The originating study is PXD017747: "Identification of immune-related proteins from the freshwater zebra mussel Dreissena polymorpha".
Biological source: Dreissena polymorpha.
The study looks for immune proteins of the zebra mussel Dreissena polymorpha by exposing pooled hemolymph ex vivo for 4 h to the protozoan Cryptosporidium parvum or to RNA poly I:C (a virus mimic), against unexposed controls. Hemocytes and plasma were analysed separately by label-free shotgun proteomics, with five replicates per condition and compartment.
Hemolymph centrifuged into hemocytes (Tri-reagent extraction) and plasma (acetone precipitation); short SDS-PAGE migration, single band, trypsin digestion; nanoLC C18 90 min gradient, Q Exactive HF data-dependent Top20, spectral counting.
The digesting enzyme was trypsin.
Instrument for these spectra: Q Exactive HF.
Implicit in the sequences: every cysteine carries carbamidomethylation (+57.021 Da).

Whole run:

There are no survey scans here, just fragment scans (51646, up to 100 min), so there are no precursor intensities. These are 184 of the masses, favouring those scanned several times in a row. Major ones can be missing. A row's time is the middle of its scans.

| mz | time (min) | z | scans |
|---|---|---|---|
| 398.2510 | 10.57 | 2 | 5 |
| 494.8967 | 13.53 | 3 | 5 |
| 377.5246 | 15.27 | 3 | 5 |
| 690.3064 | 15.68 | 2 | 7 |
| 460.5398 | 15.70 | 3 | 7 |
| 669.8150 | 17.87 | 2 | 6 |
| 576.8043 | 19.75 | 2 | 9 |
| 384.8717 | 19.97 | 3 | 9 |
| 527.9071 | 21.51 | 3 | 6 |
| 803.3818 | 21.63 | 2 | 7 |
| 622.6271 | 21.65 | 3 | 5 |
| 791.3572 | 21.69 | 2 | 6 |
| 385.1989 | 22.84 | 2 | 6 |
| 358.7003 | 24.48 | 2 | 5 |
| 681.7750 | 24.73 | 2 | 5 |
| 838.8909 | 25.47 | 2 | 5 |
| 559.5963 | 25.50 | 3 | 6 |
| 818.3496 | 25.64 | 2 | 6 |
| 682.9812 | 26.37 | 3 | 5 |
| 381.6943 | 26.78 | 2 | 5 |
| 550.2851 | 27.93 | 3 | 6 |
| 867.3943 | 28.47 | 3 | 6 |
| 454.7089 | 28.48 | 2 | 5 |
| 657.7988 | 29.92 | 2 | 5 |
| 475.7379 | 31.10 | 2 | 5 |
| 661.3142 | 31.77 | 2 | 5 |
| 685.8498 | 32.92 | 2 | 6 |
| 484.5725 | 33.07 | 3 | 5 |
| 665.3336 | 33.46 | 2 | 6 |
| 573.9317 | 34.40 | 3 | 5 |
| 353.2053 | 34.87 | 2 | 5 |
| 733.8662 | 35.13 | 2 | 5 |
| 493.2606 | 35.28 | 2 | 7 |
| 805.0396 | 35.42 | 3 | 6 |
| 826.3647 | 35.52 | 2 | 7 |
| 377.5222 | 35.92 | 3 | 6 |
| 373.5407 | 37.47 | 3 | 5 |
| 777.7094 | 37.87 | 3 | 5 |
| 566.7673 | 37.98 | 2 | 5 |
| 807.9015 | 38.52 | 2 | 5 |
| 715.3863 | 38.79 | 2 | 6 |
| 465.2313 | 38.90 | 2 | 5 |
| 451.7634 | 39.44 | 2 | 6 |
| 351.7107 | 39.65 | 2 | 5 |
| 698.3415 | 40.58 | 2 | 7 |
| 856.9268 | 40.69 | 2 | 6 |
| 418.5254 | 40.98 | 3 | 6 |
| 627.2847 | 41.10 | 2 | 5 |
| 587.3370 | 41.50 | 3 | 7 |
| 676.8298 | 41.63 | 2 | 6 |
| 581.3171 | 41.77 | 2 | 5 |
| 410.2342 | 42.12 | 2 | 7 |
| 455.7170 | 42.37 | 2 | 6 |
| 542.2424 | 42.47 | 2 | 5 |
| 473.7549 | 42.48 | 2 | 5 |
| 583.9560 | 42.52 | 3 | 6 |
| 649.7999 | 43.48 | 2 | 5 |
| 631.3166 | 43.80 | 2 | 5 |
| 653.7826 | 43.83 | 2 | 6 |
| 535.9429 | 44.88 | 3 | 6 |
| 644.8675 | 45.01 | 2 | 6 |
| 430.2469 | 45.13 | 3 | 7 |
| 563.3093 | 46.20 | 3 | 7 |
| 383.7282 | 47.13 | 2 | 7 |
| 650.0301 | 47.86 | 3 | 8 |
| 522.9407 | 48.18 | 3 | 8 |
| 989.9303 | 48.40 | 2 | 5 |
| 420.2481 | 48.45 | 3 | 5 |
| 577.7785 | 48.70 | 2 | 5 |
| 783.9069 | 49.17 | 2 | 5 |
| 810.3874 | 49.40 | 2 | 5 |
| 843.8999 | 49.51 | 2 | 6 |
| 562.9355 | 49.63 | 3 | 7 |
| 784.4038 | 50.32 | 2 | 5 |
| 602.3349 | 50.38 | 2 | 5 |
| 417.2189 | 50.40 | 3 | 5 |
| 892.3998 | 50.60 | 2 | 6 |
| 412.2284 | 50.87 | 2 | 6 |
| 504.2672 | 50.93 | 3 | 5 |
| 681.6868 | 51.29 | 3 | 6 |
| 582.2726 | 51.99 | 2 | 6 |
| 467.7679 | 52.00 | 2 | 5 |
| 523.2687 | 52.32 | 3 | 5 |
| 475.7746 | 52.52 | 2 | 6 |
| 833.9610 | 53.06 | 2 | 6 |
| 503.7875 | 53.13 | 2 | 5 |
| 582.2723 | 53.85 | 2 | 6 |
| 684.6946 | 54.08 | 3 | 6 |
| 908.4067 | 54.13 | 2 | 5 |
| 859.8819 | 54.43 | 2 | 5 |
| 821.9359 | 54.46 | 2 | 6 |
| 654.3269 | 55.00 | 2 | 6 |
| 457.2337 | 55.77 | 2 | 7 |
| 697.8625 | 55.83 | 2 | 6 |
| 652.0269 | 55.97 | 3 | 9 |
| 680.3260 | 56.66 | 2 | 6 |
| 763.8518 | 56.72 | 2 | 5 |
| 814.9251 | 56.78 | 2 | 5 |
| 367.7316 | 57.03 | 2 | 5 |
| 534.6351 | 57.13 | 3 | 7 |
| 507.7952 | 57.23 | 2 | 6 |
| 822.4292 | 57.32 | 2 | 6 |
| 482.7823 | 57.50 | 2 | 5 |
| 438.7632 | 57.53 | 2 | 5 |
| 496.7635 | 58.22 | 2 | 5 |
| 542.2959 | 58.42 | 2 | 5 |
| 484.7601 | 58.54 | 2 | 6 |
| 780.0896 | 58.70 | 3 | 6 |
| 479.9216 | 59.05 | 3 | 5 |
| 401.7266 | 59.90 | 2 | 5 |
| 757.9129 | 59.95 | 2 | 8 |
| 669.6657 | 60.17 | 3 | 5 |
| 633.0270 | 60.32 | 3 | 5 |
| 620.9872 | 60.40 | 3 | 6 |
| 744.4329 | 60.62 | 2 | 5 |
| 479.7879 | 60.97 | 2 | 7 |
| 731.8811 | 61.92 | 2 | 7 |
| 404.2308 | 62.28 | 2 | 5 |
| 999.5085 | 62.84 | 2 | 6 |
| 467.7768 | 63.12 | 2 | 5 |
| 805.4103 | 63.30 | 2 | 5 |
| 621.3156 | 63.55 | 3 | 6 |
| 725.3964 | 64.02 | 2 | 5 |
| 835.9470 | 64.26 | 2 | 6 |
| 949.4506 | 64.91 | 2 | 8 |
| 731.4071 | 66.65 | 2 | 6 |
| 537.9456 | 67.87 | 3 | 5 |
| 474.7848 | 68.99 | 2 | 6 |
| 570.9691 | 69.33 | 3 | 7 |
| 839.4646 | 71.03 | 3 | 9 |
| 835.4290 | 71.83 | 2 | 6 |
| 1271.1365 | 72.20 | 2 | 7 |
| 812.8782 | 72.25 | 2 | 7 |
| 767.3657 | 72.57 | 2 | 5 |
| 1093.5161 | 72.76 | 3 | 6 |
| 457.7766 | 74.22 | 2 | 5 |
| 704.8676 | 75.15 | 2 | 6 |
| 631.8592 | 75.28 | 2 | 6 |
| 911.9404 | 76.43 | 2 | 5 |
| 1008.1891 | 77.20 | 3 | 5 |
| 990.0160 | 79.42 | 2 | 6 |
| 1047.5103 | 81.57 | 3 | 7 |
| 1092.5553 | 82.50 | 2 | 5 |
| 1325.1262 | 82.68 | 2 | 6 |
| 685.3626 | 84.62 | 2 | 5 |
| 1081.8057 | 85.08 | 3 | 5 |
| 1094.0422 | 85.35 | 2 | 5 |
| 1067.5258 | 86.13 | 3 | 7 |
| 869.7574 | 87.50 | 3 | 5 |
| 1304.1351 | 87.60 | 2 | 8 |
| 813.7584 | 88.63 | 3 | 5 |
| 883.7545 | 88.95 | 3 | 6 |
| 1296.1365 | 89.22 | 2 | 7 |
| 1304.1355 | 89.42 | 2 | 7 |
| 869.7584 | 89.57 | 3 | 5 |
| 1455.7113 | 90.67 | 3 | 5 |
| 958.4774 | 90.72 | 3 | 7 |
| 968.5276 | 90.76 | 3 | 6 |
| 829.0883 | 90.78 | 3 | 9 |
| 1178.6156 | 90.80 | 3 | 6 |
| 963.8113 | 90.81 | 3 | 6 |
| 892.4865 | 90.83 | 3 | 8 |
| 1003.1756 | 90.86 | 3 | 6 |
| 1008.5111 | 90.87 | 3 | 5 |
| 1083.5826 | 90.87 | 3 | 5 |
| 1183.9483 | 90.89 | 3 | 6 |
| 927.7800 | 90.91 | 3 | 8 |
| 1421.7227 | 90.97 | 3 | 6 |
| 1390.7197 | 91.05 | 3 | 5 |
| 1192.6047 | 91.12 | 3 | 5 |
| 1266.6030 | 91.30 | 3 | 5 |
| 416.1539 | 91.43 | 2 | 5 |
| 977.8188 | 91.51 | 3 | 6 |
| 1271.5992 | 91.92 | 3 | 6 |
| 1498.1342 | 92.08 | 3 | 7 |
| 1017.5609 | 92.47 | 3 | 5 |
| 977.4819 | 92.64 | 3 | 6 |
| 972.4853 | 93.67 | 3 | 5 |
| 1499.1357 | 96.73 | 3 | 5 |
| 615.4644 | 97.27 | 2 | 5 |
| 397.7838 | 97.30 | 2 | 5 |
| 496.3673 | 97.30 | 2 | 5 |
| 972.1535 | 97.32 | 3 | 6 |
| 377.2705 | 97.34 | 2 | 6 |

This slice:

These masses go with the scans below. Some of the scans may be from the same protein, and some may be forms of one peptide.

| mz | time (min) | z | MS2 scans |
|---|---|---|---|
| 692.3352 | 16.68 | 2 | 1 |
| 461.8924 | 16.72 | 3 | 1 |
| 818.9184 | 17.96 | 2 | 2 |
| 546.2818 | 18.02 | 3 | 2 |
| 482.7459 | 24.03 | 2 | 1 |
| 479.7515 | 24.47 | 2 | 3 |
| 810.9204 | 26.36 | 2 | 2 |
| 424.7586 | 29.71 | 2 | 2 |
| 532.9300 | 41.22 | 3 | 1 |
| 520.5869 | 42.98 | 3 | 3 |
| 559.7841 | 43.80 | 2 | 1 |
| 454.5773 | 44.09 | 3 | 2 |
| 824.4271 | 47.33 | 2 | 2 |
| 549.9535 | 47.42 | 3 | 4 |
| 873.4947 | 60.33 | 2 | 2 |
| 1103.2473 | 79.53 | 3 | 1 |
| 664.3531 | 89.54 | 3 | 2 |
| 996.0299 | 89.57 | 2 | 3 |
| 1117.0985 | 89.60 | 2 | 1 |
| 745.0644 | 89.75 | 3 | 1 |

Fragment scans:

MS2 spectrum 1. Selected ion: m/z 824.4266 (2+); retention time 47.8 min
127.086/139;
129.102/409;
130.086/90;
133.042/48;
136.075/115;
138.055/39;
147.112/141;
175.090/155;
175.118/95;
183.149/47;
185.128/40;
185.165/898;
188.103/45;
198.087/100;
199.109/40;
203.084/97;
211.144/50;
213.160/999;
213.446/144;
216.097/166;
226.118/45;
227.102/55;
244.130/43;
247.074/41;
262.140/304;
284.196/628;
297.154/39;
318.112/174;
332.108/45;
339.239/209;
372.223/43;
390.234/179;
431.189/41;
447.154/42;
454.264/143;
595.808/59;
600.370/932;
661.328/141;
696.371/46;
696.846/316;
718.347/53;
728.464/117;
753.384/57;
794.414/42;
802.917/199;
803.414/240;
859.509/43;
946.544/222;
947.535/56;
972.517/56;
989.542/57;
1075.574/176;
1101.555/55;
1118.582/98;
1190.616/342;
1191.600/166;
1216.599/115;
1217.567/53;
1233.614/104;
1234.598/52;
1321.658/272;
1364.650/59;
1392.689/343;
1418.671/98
Candidate peptides: unassigned

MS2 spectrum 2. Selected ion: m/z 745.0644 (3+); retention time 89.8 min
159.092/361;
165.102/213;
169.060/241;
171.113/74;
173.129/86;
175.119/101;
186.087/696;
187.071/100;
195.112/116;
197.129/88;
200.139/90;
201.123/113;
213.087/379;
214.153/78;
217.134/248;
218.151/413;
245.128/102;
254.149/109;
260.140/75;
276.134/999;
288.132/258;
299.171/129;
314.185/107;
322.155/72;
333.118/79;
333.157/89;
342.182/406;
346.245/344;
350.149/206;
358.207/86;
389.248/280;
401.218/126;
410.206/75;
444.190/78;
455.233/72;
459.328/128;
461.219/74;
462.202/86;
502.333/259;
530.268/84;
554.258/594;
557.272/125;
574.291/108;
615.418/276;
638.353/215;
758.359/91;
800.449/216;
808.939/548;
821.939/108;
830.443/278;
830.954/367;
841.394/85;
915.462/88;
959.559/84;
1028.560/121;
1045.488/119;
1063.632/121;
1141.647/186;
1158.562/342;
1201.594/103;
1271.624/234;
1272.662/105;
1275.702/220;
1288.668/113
Candidate peptides:
  GQFQLPPFPDFGTWIIK(+43.01)AK	uncertain, 55%
Source protein: Complement component C3 (DPMN_128616, A0A9D4H4B5), if the peptide is right
Fragment annotation: [(186.087, "b2"), (554.258, "int(PPFPD)"), (218.151, "y2"), (342.182, "int(PPF)"), (159.092, "immonium W"), (389.248, "y3"), (830.443, "y14 2+"), (615.418, "y5"), (502.333, "y4"), (169.060, "b2-NH3"), (401.218, "int(TWI)"), (557.272, "b5-NH3"), (201.123, "y2-NH3"), (574.291, "b5"), (821.939, "y14-NH3 2+"), (200.139, "y2-H2O"), (333.157, "b3"), (915.462, "b8"), (959.559, "y8"), (444.190, "b4-NH3"), (461.219, "b4")]

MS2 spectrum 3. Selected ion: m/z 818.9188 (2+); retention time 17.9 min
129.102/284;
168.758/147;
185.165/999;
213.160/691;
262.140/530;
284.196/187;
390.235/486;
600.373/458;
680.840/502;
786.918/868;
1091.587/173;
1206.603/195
Candidate peptides:
  VLAM(+15.99)DESM(+15.99)KPIKDK	secure, 99%
Source protein: Complement component C3 (DPMN_128616, A0A9D4H4B5)
Fragment annotation: [(185.165, "a2"), (786.918, "p-CH4SO 2+"), (213.160, "b2"), (262.140, "y2"), (390.235, "y3"), (600.373, "y5"), (129.102, "y1-H2O"), (1206.603, "y10"), (284.196, "b3"), (1091.587, "y9")]

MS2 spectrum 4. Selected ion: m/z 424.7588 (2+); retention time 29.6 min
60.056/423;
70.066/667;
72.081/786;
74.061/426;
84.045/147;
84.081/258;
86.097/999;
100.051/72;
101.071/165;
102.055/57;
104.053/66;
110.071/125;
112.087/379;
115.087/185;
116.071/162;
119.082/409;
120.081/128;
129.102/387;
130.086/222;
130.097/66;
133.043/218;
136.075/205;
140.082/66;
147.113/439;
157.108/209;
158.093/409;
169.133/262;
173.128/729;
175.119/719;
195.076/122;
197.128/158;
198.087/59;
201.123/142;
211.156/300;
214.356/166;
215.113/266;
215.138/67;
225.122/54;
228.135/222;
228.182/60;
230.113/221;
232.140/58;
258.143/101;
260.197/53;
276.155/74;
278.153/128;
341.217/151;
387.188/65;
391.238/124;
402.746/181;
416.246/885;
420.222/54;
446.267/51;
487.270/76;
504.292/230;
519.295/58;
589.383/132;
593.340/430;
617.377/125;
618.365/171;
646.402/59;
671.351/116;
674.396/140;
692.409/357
Candidate peptides:
  RVFTIGR	secure, 99%
Source protein: Complement component C3 (DPMN_128616, A0A9D4H4B5)
Fragment annotation: [(86.097, "immonium L/I"), (416.246, "p-NH3 2+"), (72.081, "immonium V"), (175.119, "y1"), (593.340, "y5"), (74.061, "immonium T"), (158.093, "y1-NH3"), (112.087, "immonium R-NH3"), (692.409, "y6"), (215.113, "y2-NH3"), (504.292, "b4"), (157.108, "y1-H2O"), (674.396, "b6"), (589.383, "a5"), (120.081, "immonium F"), (617.377, "b5"), (487.270, "b4-NH3"), (228.182, "a2"), (646.402, "a6"), (232.140, "y2"), (446.267, "y4")]

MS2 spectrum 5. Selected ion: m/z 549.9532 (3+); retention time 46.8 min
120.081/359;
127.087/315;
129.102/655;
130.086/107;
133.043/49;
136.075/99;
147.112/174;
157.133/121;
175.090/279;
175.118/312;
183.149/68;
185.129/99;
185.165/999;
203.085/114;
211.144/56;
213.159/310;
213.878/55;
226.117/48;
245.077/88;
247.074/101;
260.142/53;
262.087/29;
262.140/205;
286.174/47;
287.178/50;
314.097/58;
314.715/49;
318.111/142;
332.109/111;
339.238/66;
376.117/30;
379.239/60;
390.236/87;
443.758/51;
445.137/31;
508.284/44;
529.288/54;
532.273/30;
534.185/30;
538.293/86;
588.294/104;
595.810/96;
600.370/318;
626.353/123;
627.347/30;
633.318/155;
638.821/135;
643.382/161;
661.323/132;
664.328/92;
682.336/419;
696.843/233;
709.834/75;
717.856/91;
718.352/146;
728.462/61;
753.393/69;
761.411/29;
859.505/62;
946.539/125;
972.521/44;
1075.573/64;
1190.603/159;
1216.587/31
Candidate peptides: no reliable match

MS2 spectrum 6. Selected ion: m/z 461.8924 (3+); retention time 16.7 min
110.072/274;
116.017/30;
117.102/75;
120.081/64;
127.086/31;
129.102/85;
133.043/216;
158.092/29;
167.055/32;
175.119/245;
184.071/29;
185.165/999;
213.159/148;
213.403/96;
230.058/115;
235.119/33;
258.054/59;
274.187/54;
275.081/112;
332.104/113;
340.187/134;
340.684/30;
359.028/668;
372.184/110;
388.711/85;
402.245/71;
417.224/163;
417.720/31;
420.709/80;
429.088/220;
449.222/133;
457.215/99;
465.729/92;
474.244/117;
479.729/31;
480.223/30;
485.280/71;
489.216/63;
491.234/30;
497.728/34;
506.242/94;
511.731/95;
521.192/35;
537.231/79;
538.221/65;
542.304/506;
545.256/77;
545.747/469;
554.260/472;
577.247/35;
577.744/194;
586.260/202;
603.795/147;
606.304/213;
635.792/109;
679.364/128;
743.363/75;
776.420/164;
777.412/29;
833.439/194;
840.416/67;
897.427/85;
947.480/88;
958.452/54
Candidate peptides:
  LVCNGPHGM(+15.99)QVR	secure, 99%
Source protein: Complement component C3 (DPMN_128616, A0A9D4H4B5)
Fragment annotation: [(185.165, "a2"), (542.304, "y5-CH4SO"), (554.260, "y10-CH4SO 2+"), (110.072, "immonium H"), (175.119, "y1"), (133.043, "immonium C(cam)"), (606.304, "y5"), (586.260, "y10 2+"), (577.744, "y10-NH3 2+"), (833.439, "y8-CH4SO"), (776.420, "y7-CH4SO"), (417.224, "y8-CH4SO 2+"), (213.159, "b2"), (603.795, "y11-CH4SO 2+"), (340.187, "y6-CH4SO 2+"), (449.222, "y8 2+"), (679.364, "y6-CH4SO"), (474.244, "y9-CH4SO 2+"), (332.104, "int(CNG)"), (372.184, "y6 2+"), (635.792, "y11 2+"), (506.242, "y9 2+"), (947.480, "y9-CH4SO"), (388.711, "y7-CH4SO 2+"), (897.427, "y8"), (420.709, "y7 2+"), (743.363, "y6"), (485.280, "y4-CH4SO"), (402.245, "y3"), (840.416, "y7"), (274.187, "y2"), (497.728, "y9-NH3 2+"), (158.092, "y1-NH3")]

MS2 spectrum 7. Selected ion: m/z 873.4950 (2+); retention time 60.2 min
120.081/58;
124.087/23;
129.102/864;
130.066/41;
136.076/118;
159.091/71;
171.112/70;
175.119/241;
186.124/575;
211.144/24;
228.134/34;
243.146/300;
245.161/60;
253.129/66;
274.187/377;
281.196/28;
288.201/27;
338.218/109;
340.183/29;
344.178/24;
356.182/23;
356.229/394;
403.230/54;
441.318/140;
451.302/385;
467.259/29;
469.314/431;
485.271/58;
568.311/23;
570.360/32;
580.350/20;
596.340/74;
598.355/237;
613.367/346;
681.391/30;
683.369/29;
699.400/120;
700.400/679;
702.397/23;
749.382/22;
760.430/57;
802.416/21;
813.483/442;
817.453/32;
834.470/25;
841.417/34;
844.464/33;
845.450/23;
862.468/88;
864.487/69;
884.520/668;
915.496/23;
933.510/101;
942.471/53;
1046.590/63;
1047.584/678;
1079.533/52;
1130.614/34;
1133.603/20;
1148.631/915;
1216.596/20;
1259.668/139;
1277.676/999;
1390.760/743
Candidate peptides:
  LGGKLETYAISPIEVR	secure, 99%
Source protein: Complement component C3 (DPMN_128616, A0A9D4H4B5)
Fragment annotation: [(1277.676, "y11"), (1148.631, "y10"), (1390.760, "y12"), (700.400, "y6"), (1047.584, "y9"), (884.520, "y8"), (186.124, "int(GK)"), (813.483, "y7"), (469.314, "b5"), (356.229, "b4"), (451.302, "b5-H2O"), (274.187, "y2"), (613.367, "y5"), (243.146, "int(GGK)"), (175.119, "y1"), (598.355, "b6"), (441.318, "a5"), (1259.668, "y11-H2O"), (699.400, "b7"), (136.076, "immonium Y"), (338.218, "b4-H2O"), (933.510, "b9"), (862.468, "b8"), (596.340, "y5-NH3"), (171.112, "b2"), (864.487, "p-H2O 2+"), (1046.590, "b10"), (403.230, "y3"), (1130.614, "y10-H2O"), (228.134, "b3"), (844.464, "b8-H2O"), (570.360, "a6"), (681.391, "b7-H2O"), (467.259, "b9 2+"), (683.369, "y6-NH3"), (834.470, "a8"), (211.144, "int(PI)"), (915.496, "b9-H2O"), (580.350, "b6-H2O")]

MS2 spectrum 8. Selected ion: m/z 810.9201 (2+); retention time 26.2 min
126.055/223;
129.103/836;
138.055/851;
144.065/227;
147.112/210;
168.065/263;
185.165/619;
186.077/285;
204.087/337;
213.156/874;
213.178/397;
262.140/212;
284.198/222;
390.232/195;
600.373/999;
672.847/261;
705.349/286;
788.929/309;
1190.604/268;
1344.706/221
Against scan 3, the neutral mass is about 16.00 Da lighter. Recurring here: that scan's b2, b3, y2, y3 and y5. Moved by the same mass: scan 3's y10 to 1190.604.
Candidate peptides:
  VLAM(+15.99)DESMKPIKDK	probable, 95%
Source protein: Complement component C3 (DPMN_128616, A0A9D4H4B5)
Fragment annotation: [(600.373, "y5"), (213.156, "b2"), (129.103, "y1-H2O"), (185.165, "a2"), (1190.604, "y10"), (284.198, "b3"), (262.140, "y2"), (147.112, "y1"), (390.232, "y3")]

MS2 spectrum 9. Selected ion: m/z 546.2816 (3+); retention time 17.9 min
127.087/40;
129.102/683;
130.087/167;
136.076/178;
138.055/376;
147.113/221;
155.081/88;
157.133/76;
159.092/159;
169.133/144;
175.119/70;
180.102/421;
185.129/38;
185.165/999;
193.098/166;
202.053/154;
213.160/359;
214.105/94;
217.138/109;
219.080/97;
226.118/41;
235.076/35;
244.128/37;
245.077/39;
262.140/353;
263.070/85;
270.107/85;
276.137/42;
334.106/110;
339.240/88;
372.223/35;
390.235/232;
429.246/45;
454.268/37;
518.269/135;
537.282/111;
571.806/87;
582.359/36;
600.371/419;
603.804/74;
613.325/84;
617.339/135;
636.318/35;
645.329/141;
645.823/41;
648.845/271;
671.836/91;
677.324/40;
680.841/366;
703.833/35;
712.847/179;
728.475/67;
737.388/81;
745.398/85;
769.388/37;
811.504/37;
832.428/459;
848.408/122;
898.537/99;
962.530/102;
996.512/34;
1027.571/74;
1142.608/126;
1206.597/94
Same neutral mass as scan 3, in a different charge state and at about the same time. Shared peaks include that scan's b2, y2, y3, y5 and y10.
Candidate peptides:
  VLAM(+15.99)DESM(+15.99)KPIKDK	secure, 99%
Source protein: Complement component C3 (DPMN_128616, A0A9D4H4B5)
Fragment annotation: [(185.165, "a2"), (129.102, "y1-H2O"), (600.371, "y5"), (680.841, "y12-CH4SO 2+"), (213.160, "b2"), (262.140, "y2"), (390.235, "y3"), (147.113, "y1"), (712.847, "y12 2+"), (130.087, "y1-NH3"), (1142.608, "y10-CH4SO"), (537.282, "y9-H2O 2+"), (334.106, "int(AM(+15.99)D)"), (962.530, "y8"), (898.537, "y8-CH4SO"), (1206.597, "y10"), (339.240, "int(KPI)"), (571.806, "y10-CH4SO 2+"), (737.388, "y13-CH4SO 2+"), (603.804, "y10 2+"), (728.475, "y6"), (429.246, "y7-H2O 2+"), (677.324, "y11 2+"), (769.388, "y13 2+"), (811.504, "y7-CH4SO"), (244.128, "y2-H2O"), (454.268, "int(PIKD)"), (582.359, "y5-H2O"), (372.223, "y3-H2O"), (703.833, "y12-H2O 2+")]

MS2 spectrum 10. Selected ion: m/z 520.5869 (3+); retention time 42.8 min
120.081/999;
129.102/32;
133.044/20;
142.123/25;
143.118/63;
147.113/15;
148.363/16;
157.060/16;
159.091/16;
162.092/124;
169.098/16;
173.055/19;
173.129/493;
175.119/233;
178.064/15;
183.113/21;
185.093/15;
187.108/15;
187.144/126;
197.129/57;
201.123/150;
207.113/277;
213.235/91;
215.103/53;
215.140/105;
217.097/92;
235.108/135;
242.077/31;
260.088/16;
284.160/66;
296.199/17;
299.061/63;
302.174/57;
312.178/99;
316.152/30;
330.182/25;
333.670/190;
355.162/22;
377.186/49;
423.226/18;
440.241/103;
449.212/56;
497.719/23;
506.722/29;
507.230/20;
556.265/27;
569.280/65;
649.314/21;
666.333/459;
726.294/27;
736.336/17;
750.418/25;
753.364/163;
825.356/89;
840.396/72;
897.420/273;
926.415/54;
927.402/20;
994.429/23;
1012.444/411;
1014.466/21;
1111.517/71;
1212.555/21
Candidate peptides:
  FSLTVDGSSPEQHR	secure, 99%
Source protein: Complement component C3 (DPMN_128616, A0A9D4H4B5)
Fragment annotation: [(120.081, "immonium F"), (173.129, "int(SL-CO)"), (666.333, "y5"), (1012.444, "y9"), (207.113, "a2"), (897.420, "y8"), (175.119, "y1"), (333.670, "y5 2+"), (753.364, "y6"), (201.123, "int(SL)"), (235.108, "b2"), (187.144, "int(LT-CO)"), (215.140, "int(LT)"), (440.241, "y3"), (312.178, "y2"), (217.097, "b2-H2O"), (840.396, "y7"), (1111.517, "y10"), (569.280, "y4"), (197.129, "int(LT-H2O)"), (449.212, "y8 2+"), (215.103, "int(VD)"), (377.186, "y6 2+"), (242.077, "int(DGS-H2O)"), (316.152, "int(TVD)"), (506.722, "y9 2+"), (556.265, "y10 2+"), (330.182, "b3-H2O"), (497.719, "y9-H2O 2+"), (994.429, "y9-H2O"), (355.162, "int(PEQ)"), (1212.555, "y11"), (183.113, "int(SL-H2O)"), (173.055, "int(DG)"), (736.336, "y6-NH3"), (260.088, "int(DGS)"), (187.108, "int(VD-CO)"), (185.093, "int(SP)")]

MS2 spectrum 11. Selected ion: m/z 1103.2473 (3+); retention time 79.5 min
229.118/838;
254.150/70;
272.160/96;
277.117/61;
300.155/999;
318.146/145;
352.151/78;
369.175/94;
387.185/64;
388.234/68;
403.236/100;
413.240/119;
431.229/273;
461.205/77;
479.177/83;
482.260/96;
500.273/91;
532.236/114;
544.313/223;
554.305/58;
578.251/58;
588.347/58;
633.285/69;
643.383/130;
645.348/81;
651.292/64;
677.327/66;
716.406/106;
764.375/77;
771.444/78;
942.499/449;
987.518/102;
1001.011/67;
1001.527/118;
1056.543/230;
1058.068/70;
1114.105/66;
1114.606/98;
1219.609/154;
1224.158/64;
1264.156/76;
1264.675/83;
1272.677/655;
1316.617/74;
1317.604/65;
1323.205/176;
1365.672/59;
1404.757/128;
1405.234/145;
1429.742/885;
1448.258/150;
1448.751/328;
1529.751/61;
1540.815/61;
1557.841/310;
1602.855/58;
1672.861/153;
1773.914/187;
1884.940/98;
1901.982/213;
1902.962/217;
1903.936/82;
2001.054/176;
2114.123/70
Candidate peptides:
  DIALSYTPGYLIVQTDKPLYNPEQTVNVR	secure, 99%
Source protein: Complement component C3 (DPMN_128616, A0A9D4H4B5)
Fragment annotation: [(300.155, "b3"), (1429.742, "y12"), (229.118, "b2"), (1272.677, "y22 2+"), (942.499, "y8"), (1448.751, "y25 2+ isotope"), (1557.841, "y13"), (431.229, "int(PGYL)"), (1056.543, "y9"), (544.313, "int(PGYLI)"), (1901.982, "y16"), (1773.914, "y15"), (2001.054, "y17"), (1323.205, "y23 2+"), (1219.609, "y10"), (1672.861, "y14"), (1448.258, "y25 2+"), (318.146, "int(PGY)"), (643.383, "int(PGYLIV)"), (413.240, "b4"), (716.406, "y6"), (1114.606, "y19 2+ isotope"), (1884.940, "y16-NH3"), (272.160, "a3"), (482.260, "b5-H2O"), (500.273, "b5"), (352.151, "int(SYT)"), (764.375, "b7"), (1264.156, "y22-NH3 2+"), (2114.123, "y18"), (388.234, "y3"), (1001.011, "y17 2+"), (1114.105, "y19 2+"), (1224.158, "y21 2+"), (1540.815, "y13-NH3"), (588.347, "y5")]

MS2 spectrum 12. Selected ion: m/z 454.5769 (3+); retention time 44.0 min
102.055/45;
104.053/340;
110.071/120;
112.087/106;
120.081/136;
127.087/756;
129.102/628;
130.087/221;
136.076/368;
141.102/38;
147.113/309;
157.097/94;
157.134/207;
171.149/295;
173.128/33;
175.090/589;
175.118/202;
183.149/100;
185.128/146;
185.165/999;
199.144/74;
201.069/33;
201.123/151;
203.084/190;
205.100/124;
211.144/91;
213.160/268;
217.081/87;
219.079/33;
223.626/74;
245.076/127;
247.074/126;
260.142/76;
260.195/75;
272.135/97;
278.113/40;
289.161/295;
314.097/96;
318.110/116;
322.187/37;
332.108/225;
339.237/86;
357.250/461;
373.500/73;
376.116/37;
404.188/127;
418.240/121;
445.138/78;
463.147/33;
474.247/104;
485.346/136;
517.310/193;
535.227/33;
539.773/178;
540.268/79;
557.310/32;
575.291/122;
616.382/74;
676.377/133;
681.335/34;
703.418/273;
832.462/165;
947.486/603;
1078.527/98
Relative to scan 9, this peptide measures about 275.11 Da lighter. The peaks in common include that scan's b2 and y1. Shifted by that mass, divided by the ion's charge: that scan's y12 2+ to 575.291 (y10 2+ here).
Candidate peptides:
  VLAMDESMKPIK	secure, 99%
Source protein: Complement component C3 (DPMN_128616, A0A9D4H4B5)
Fragment annotation: [(185.165, "a2"), (129.102, "y1-H2O"), (947.486, "y8"), (357.250, "y3"), (104.053, "immonium M"), (147.113, "y1"), (703.418, "y6"), (213.160, "b2"), (332.108, "int(DES)"), (130.087, "y1-NH3"), (832.462, "y7"), (485.346, "y4"), (575.291, "y10 2+"), (318.110, "int(AMD)"), (474.247, "y8 2+"), (1078.527, "y9"), (314.097, "int(DES-H2O)"), (339.237, "y3-H2O"), (260.195, "y2"), (616.382, "y5"), (102.055, "immonium E"), (376.116, "int(MDE)"), (463.147, "int(MDES)")]

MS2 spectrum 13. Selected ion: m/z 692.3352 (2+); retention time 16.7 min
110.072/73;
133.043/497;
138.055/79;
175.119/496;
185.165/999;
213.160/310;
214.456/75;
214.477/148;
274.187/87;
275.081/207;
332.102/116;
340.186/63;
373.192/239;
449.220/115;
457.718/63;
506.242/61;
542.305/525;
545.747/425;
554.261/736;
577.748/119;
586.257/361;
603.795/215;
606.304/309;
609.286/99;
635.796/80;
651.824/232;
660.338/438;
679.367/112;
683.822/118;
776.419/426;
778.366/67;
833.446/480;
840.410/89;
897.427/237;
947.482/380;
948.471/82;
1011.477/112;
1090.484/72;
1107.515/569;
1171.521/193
The same neutral mass as scan 6, in a different charge state and at about the same time. Recurring here: scan 6's y2, y5, y7, y8, y8 2+, y9 2+, y10 2+ and y11 2+.
Candidate peptides:
  LVCNGPHGM(+15.99)QVR	secure, 99%
Source protein: Complement component C3 (DPMN_128616, A0A9D4H4B5)
Fragment annotation: [(185.165, "a2"), (554.261, "y10-CH4SO 2+"), (1107.515, "y10-CH4SO"), (542.305, "y5-CH4SO"), (133.043, "immonium C(cam)"), (175.119, "y1"), (660.338, "p-CH4SO 2+"), (776.419, "y7-CH4SO"), (947.482, "y9-CH4SO"), (586.257, "y10 2+"), (213.160, "b2"), (606.304, "y5"), (373.192, "b3"), (897.427, "y8"), (603.795, "y11-CH4SO 2+"), (275.081, "int(CN)"), (1171.521, "y10"), (577.748, "y10-NH3 2+"), (683.822, "p-NH3 2+"), (332.102, "int(CNG)"), (449.220, "y8 2+"), (679.367, "y6-CH4SO"), (1011.477, "y9"), (840.410, "y7"), (274.187, "y2"), (635.796, "y11 2+"), (110.072, "immonium H"), (778.366, "b7"), (506.242, "y9 2+")]

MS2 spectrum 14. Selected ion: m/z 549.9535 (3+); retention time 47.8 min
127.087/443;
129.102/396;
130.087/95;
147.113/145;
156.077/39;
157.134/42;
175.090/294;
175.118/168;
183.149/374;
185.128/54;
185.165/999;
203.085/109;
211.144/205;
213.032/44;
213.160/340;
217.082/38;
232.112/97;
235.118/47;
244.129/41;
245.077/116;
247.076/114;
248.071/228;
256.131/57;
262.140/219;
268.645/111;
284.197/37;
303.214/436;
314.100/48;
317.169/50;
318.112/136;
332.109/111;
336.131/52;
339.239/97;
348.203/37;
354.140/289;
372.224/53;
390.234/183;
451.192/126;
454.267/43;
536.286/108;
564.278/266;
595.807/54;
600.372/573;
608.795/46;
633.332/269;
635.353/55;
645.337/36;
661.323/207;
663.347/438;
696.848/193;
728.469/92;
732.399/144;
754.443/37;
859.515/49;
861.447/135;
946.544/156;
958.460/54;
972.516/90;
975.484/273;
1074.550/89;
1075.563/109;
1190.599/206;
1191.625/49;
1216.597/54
Candidate peptides: no reliable match

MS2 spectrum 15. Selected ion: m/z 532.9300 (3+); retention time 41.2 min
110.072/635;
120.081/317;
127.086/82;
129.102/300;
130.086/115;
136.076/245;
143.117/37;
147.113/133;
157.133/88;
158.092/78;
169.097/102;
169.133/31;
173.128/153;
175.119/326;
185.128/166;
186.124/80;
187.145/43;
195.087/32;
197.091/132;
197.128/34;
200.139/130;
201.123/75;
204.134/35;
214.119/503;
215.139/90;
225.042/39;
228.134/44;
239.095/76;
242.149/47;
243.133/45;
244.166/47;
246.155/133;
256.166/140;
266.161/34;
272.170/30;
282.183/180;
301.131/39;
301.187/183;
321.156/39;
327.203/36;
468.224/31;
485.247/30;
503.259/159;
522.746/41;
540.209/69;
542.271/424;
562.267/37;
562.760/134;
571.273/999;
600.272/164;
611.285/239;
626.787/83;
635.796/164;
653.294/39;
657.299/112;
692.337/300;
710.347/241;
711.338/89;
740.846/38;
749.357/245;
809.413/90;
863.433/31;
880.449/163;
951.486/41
Candidate peptides:
  VNIEPGSSRN(+0.98)GFYR	secure, 99%
Source protein: Complement component C3 (DPMN_128616, A0A9D4H4B5)
Fragment annotation: [(571.273, "y10 2+"), (214.119, "b2"), (542.271, "y4"), (175.119, "y1"), (120.081, "immonium F"), (692.337, "y12 2+"), (136.076, "immonium Y"), (749.357, "y13 2+"), (635.796, "y11 2+"), (600.272, "int(PGSSRN(+0.98))"), (562.760, "y10-NH3 2+"), (197.091, "b2-NH3"), (200.139, "int(NI-CO)"), (657.299, "y5"), (215.139, "int(IE-CO)"), (626.787, "y11-H2O 2+"), (186.124, "a2"), (158.092, "y1-NH3"), (243.133, "int(IE)"), (228.134, "int(NI)"), (522.746, "y9 2+"), (321.156, "y2-NH3"), (740.846, "y13-NH3 2+"), (562.267, "y10-H2O 2+"), (327.203, "b3"), (468.224, "y3-NH3"), (485.247, "y3")]

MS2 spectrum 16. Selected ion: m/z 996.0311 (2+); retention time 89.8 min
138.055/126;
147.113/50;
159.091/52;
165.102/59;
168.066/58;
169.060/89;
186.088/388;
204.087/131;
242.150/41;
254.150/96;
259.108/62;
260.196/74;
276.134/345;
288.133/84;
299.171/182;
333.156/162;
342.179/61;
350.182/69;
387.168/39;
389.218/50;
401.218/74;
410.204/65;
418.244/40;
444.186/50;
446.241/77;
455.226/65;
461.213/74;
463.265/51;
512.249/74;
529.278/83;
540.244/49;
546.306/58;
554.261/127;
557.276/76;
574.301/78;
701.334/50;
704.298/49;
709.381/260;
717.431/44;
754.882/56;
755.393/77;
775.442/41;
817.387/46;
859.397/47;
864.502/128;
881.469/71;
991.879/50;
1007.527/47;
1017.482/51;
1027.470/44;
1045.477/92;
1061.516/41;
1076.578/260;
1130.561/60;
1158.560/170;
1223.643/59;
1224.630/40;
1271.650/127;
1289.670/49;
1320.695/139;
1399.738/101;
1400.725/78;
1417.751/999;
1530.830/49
Candidate peptides:
  GQFQLPPFPDFGTWIIK	probable, 90%
Source protein: Complement component C3 (DPMN_128616, A0A9D4H4B5)
Fragment annotation: [(1417.751, "y12"), (186.088, "b2"), (276.134, "int(QF)"), (1076.578, "y9"), (709.381, "y12 2+"), (333.156, "b3"), (1320.695, "y11"), (864.502, "y7"), (554.261, "int(PPFPD)"), (1399.738, "y12-H2O"), (169.060, "b2-NH3"), (288.133, "int(TW)"), (574.301, "b5"), (1400.725, "y12-NH3"), (557.276, "b5-NH3"), (461.213, "b4"), (401.218, "int(TWI)"), (260.196, "y2"), (342.179, "int(PPF)"), (1223.643, "y10"), (546.306, "a5"), (159.091, "immonium W"), (389.218, "int(FQL)"), (444.186, "b4-NH3"), (701.334, "int(PPFPDF)"), (147.113, "y1"), (1530.830, "y13"), (717.431, "y6"), (242.150, "int(QL)")]

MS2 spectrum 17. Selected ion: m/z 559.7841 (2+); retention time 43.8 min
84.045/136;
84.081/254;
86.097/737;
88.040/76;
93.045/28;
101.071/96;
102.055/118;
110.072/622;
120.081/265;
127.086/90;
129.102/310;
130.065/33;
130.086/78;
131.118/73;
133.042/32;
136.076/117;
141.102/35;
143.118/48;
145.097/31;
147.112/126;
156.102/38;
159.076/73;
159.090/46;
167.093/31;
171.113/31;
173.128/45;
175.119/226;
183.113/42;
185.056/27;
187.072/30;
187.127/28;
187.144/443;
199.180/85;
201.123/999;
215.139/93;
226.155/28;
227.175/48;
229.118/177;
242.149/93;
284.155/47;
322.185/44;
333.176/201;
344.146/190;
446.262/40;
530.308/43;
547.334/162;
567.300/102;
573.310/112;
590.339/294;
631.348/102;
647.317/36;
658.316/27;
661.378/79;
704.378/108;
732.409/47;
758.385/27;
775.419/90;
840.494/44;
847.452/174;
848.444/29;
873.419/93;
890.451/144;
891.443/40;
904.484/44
Candidate peptides:
  DIDANPK(+43.01)FR	probable, 85%
Source protein: Complement component C3 (DPMN_128616, A0A9D4H4B5)
Fragment annotation: [(201.123, "a2"), (86.097, "immonium L/I"), (590.339, "y4"), (120.081, "immonium F"), (175.119, "y1"), (344.146, "b3"), (229.118, "b2"), (890.451, "y7"), (573.310, "y4-NH3"), (704.378, "y5"), (873.419, "y7-NH3"), (775.419, "y6"), (88.040, "a1"), (159.076, "int(DA-CO)"), (322.185, "y2"), (187.072, "int(DA)"), (758.385, "y6-NH3")]

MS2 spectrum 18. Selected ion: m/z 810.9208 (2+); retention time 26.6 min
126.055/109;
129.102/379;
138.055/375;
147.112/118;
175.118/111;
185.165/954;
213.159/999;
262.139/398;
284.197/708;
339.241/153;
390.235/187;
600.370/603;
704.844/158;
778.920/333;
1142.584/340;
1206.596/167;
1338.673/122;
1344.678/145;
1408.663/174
Same precursor as scan 8 and at about the same time. A modification may sit on another residue here, which would move the fragments between the two sites. Shared peaks include that scan's b2, b3, y1, y2, y3 and y5.
Candidate peptides:
  VLAMDESM(+15.99)KPIKDK	secure, 98%
Source protein: Complement component C3 (DPMN_128616, A0A9D4H4B5)
Fragment annotation: [(213.159, "b2"), (185.165, "a2"), (284.197, "b3"), (600.370, "y5"), (262.139, "y2"), (129.102, "y1-H2O"), (778.920, "p-CH4SO 2+"), (390.235, "y3"), (1408.663, "y12"), (1206.596, "y10"), (704.844, "y12 2+"), (339.241, "int(KPI)"), (1344.678, "y12-CH4SO"), (147.112, "y1")]

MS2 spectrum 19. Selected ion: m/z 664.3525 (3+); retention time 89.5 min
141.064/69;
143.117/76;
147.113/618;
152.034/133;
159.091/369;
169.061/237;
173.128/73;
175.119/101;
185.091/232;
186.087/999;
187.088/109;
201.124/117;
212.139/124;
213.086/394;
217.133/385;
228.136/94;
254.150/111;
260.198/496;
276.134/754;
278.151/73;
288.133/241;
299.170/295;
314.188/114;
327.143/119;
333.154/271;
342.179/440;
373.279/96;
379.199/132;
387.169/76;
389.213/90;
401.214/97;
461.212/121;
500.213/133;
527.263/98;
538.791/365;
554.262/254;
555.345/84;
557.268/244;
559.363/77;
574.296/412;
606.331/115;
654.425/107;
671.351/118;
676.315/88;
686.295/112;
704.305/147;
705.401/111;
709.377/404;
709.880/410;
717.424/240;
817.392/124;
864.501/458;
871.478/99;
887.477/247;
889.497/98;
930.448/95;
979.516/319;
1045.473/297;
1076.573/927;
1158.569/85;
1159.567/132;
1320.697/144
The same neutral mass as scan 16, in a different charge state and at about the same time. Recurring here: scan 16's b5, y1, y2, y6, y7, y9, y11 and y12 2+.
Candidate peptides:
  GQFQLPPFPDFGTWIIK	secure, 99%
Source protein: Complement component C3 (DPMN_128616, A0A9D4H4B5)
Fragment annotation: [(186.087, "b2"), (1076.573, "y9"), (276.134, "int(QF)"), (147.113, "y1"), (260.198, "y2"), (864.501, "y7"), (342.179, "int(PPF)"), (574.296, "b5"), (709.880, "y12 2+ isotope"), (709.377, "y12 2+"), (213.086, "int(PD)"), (159.091, "immonium W"), (538.791, "y9 2+"), (979.516, "y8"), (333.154, "b3"), (554.262, "int(PPFPD)"), (557.268, "b5-NH3"), (288.133, "int(TW)"), (717.424, "y6"), (169.061, "b2-NH3"), (185.091, "int(PD-CO)"), (704.305, "int(PDFGTW)"), (1320.697, "y11"), (461.212, "b4"), (671.351, "b6"), (187.088, "b2 isotope"), (373.279, "y3"), (559.363, "y4")]

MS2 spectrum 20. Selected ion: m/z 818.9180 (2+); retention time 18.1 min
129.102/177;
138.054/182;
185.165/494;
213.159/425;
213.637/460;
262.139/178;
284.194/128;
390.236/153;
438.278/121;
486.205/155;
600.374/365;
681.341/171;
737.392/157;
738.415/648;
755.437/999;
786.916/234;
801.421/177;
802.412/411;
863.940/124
The same neutral mass as scan 9, in a different charge state and at about the same time. Shared peaks include scan 9's b2, y2, y3 and y5.
Candidate peptides:
  VLAM(+15.99)DESM(+15.99)KPIKDK	probable, 90%
Source protein: Complement component C3 (DPMN_128616, A0A9D4H4B5)
Fragment annotation: [(185.165, "a2"), (213.159, "b2"), (600.374, "y5"), (786.916, "p-CH4SO 2+"), (262.139, "y2"), (129.102, "y1-H2O"), (390.236, "y3"), (284.194, "b3")]

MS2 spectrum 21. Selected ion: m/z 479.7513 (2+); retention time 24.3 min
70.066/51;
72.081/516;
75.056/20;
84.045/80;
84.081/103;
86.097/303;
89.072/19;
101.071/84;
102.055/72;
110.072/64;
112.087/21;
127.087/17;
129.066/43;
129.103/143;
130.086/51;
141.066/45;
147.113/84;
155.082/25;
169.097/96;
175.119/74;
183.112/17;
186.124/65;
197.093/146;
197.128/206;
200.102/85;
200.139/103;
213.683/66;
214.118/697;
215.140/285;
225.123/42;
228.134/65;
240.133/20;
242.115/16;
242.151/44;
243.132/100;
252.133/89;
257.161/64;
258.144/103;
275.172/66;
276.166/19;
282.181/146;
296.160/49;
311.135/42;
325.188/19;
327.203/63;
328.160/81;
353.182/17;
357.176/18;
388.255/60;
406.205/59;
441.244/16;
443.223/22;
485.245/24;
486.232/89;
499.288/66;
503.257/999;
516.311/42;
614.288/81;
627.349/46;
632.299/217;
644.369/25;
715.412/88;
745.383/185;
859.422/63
Compared with scan 15, the neutral mass is about 638.28 Da lighter. Recurring here: that scan's b2, b3 and y1. Shifted by that mass, divided by the ion's charge: that scan's y10 2+ to 252.133 (y5 2+ here).
Candidate peptides:
  VNIEPGSSR	secure, 99%
Source protein: Complement component C3 (DPMN_128616, A0A9D4H4B5)
Fragment annotation: [(503.257, "y5"), (214.118, "b2"), (72.081, "immonium V"), (86.097, "immonium L/I"), (215.140, "int(IE-CO)"), (632.299, "y6"), (745.383, "y7"), (197.093, "b2-NH3"), (200.139, "int(NI-CO)"), (243.132, "int(IE)"), (252.133, "y5 2+"), (486.232, "y5-NH3"), (614.288, "y6-H2O"), (84.045, "immonium E-H2O"), (175.119, "y1"), (102.055, "immonium E"), (228.134, "int(NI)"), (186.124, "a2"), (327.203, "b3"), (859.422, "y8"), (406.205, "y4"), (70.066, "immonium P"), (225.123, "int(IE-H2O)"), (155.082, "int(PG)"), (485.245, "y5-H2O"), (112.087, "immonium R-NH3"), (357.176, "int(NIE)"), (127.087, "int(PG-CO)"), (242.115, "int(PGS)")]

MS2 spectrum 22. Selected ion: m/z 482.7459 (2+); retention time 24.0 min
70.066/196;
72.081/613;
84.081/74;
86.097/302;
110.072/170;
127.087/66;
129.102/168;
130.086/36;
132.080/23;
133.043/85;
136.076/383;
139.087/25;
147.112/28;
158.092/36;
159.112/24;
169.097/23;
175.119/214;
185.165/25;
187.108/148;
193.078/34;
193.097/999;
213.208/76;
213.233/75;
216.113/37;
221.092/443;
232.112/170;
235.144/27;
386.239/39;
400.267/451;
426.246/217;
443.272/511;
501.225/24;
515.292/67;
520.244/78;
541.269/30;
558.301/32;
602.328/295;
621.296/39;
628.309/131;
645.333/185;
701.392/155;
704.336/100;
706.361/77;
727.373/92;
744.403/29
Candidate peptides:
  GYVSDPK(+43.01)R	probable, 85%
Source protein: Complement component C3 (DPMN_128616, A0A9D4H4B5)
Fragment annotation: [(193.097, "a2"), (72.081, "immonium V"), (443.272, "y3"), (221.092, "b2"), (136.076, "immonium Y"), (426.246, "y3-NH3"), (175.119, "y1"), (70.066, "immonium P"), (645.333, "y5"), (187.108, "int(VS)"), (628.309, "y5-NH3"), (727.373, "y6-NH3"), (158.092, "y1-NH3"), (558.301, "y4"), (541.269, "y4-NH3"), (744.403, "y6"), (159.112, "int(VS-CO)"), (169.097, "int(VS-H2O)")]

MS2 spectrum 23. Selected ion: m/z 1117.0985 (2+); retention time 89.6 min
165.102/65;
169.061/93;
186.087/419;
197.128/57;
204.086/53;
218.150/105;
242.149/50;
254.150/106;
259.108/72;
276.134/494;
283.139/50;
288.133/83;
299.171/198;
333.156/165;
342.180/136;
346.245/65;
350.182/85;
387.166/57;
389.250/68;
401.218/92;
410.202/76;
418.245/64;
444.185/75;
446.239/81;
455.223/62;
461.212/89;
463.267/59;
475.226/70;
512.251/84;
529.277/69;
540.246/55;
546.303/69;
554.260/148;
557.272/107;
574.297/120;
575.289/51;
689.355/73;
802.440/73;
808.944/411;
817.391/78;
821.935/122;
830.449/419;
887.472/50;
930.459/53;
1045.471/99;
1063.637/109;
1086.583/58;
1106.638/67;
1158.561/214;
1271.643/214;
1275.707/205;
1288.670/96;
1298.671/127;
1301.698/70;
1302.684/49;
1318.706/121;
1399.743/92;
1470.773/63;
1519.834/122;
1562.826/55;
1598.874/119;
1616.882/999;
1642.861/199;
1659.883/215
Compared with scan 16, this peptide measures about 242.13 Da heavier. The peaks in common include scan 16's b2, b3, b4 and b5. Moved by the same mass: scan 16's y1 to 389.250 (y3 here), y7 to 1106.638 (y9 here), y9 to 1318.706 (y11 here), y11 to 1562.826 (y13 here), y12 to 1659.883 (y14 here).
Candidate peptides:
  GQFQLPPFPDFGTWIIK(+43.01)AK	uncertain, 55%
  GQFQLPPFPDFGTWIIKAK(+43.01)	outside chance, 5%
These differ only in where the modification sits.
Source protein: Complement component C3 (DPMN_128616, A0A9D4H4B5), if the peptide is right
Fragment annotation for the leading candidate: [(830.449, "y14 2+"), (186.087, "b2"), (1659.883, "y14"), (1642.861, "y14-NH3"), (333.156, "b3"), (554.260, "int(PPFPD)"), (342.180, "int(PPF)"), (821.935, "y14-NH3 2+"), (1318.706, "y11"), (574.297, "b5"), (557.272, "b5-NH3"), (218.150, "y2"), (169.061, "b2-NH3"), (401.218, "int(TWI)"), (461.212, "b4"), (444.185, "b4-NH3"), (1301.698, "y11-NH3"), (546.303, "a5"), (389.250, "y3"), (1106.638, "y9"), (1562.826, "y13")]

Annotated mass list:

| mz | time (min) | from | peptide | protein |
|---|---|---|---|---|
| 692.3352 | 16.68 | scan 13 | LVCNGPHGM(+15.99)QVR | Complement component C3 (A0A9D4H4B5) |
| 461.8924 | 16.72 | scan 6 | LVCNGPHGM(+15.99)QVR | Complement component C3 (A0A9D4H4B5) |
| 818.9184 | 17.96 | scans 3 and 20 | VLAM(+15.99)DESM(+15.99)KPIKDK | Complement component C3 (A0A9D4H4B5) |
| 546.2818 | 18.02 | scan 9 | VLAM(+15.99)DESM(+15.99)KPIKDK | Complement component C3 (A0A9D4H4B5) |
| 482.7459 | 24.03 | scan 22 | GYVSDPK(+43.01)R | Complement component C3 (A0A9D4H4B5) |
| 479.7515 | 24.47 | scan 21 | VNIEPGSSR | Complement component C3 (A0A9D4H4B5) |
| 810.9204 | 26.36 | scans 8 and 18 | VLAMDESM(+15.99)KPIKDK | Complement component C3 (A0A9D4H4B5) |
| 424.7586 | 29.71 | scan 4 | RVFTIGR | Complement component C3 (A0A9D4H4B5) |
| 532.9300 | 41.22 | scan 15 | VNIEPGSSRN(+0.98)GFYR | Complement component C3 (A0A9D4H4B5) |
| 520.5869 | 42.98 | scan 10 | FSLTVDGSSPEQHR | Complement component C3 (A0A9D4H4B5) |
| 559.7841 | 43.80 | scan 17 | DIDANPK(+43.01)FR | Complement component C3 (A0A9D4H4B5) |
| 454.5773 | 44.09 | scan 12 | VLAMDESMKPIK | Complement component C3 (A0A9D4H4B5) |
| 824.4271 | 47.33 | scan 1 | not assigned | - |
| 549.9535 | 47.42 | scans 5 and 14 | not assigned | - |
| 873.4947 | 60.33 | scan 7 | LGGKLETYAISPIEVR | Complement component C3 (A0A9D4H4B5) |
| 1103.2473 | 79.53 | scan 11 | DIALSYTPGYLIVQTDKPLYNPEQTVNVR | Complement component C3 (A0A9D4H4B5) |
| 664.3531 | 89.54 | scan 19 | GQFQLPPFPDFGTWIIK | Complement component C3 (A0A9D4H4B5) |
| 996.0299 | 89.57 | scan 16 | GQFQLPPFPDFGTWIIK | Complement component C3 (A0A9D4H4B5) |
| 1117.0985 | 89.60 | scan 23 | GQFQLPPFPDFGTWIIK(+43.01)AK (uncertain) | Complement component C3 (A0A9D4H4B5), if the peptide is right |
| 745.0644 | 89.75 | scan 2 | GQFQLPPFPDFGTWIIK(+43.01)AK (uncertain) | Complement component C3 (A0A9D4H4B5), if the peptide is right |

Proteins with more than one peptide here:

- Scans 3, 4, 6, 7, 8, 9, 10, 11, 12, 13, 15, 16, 17, 18, 19, 20, 21 and 22: 12 peptides of Complement component C3 (DPMN_128616, A0A9D4H4B5). These scans cover residues 89-97, 105-159, 176-206, 209-224, 277-290 and 386-399 of its 1083 residues. Scans 2 and 23 may belong here too.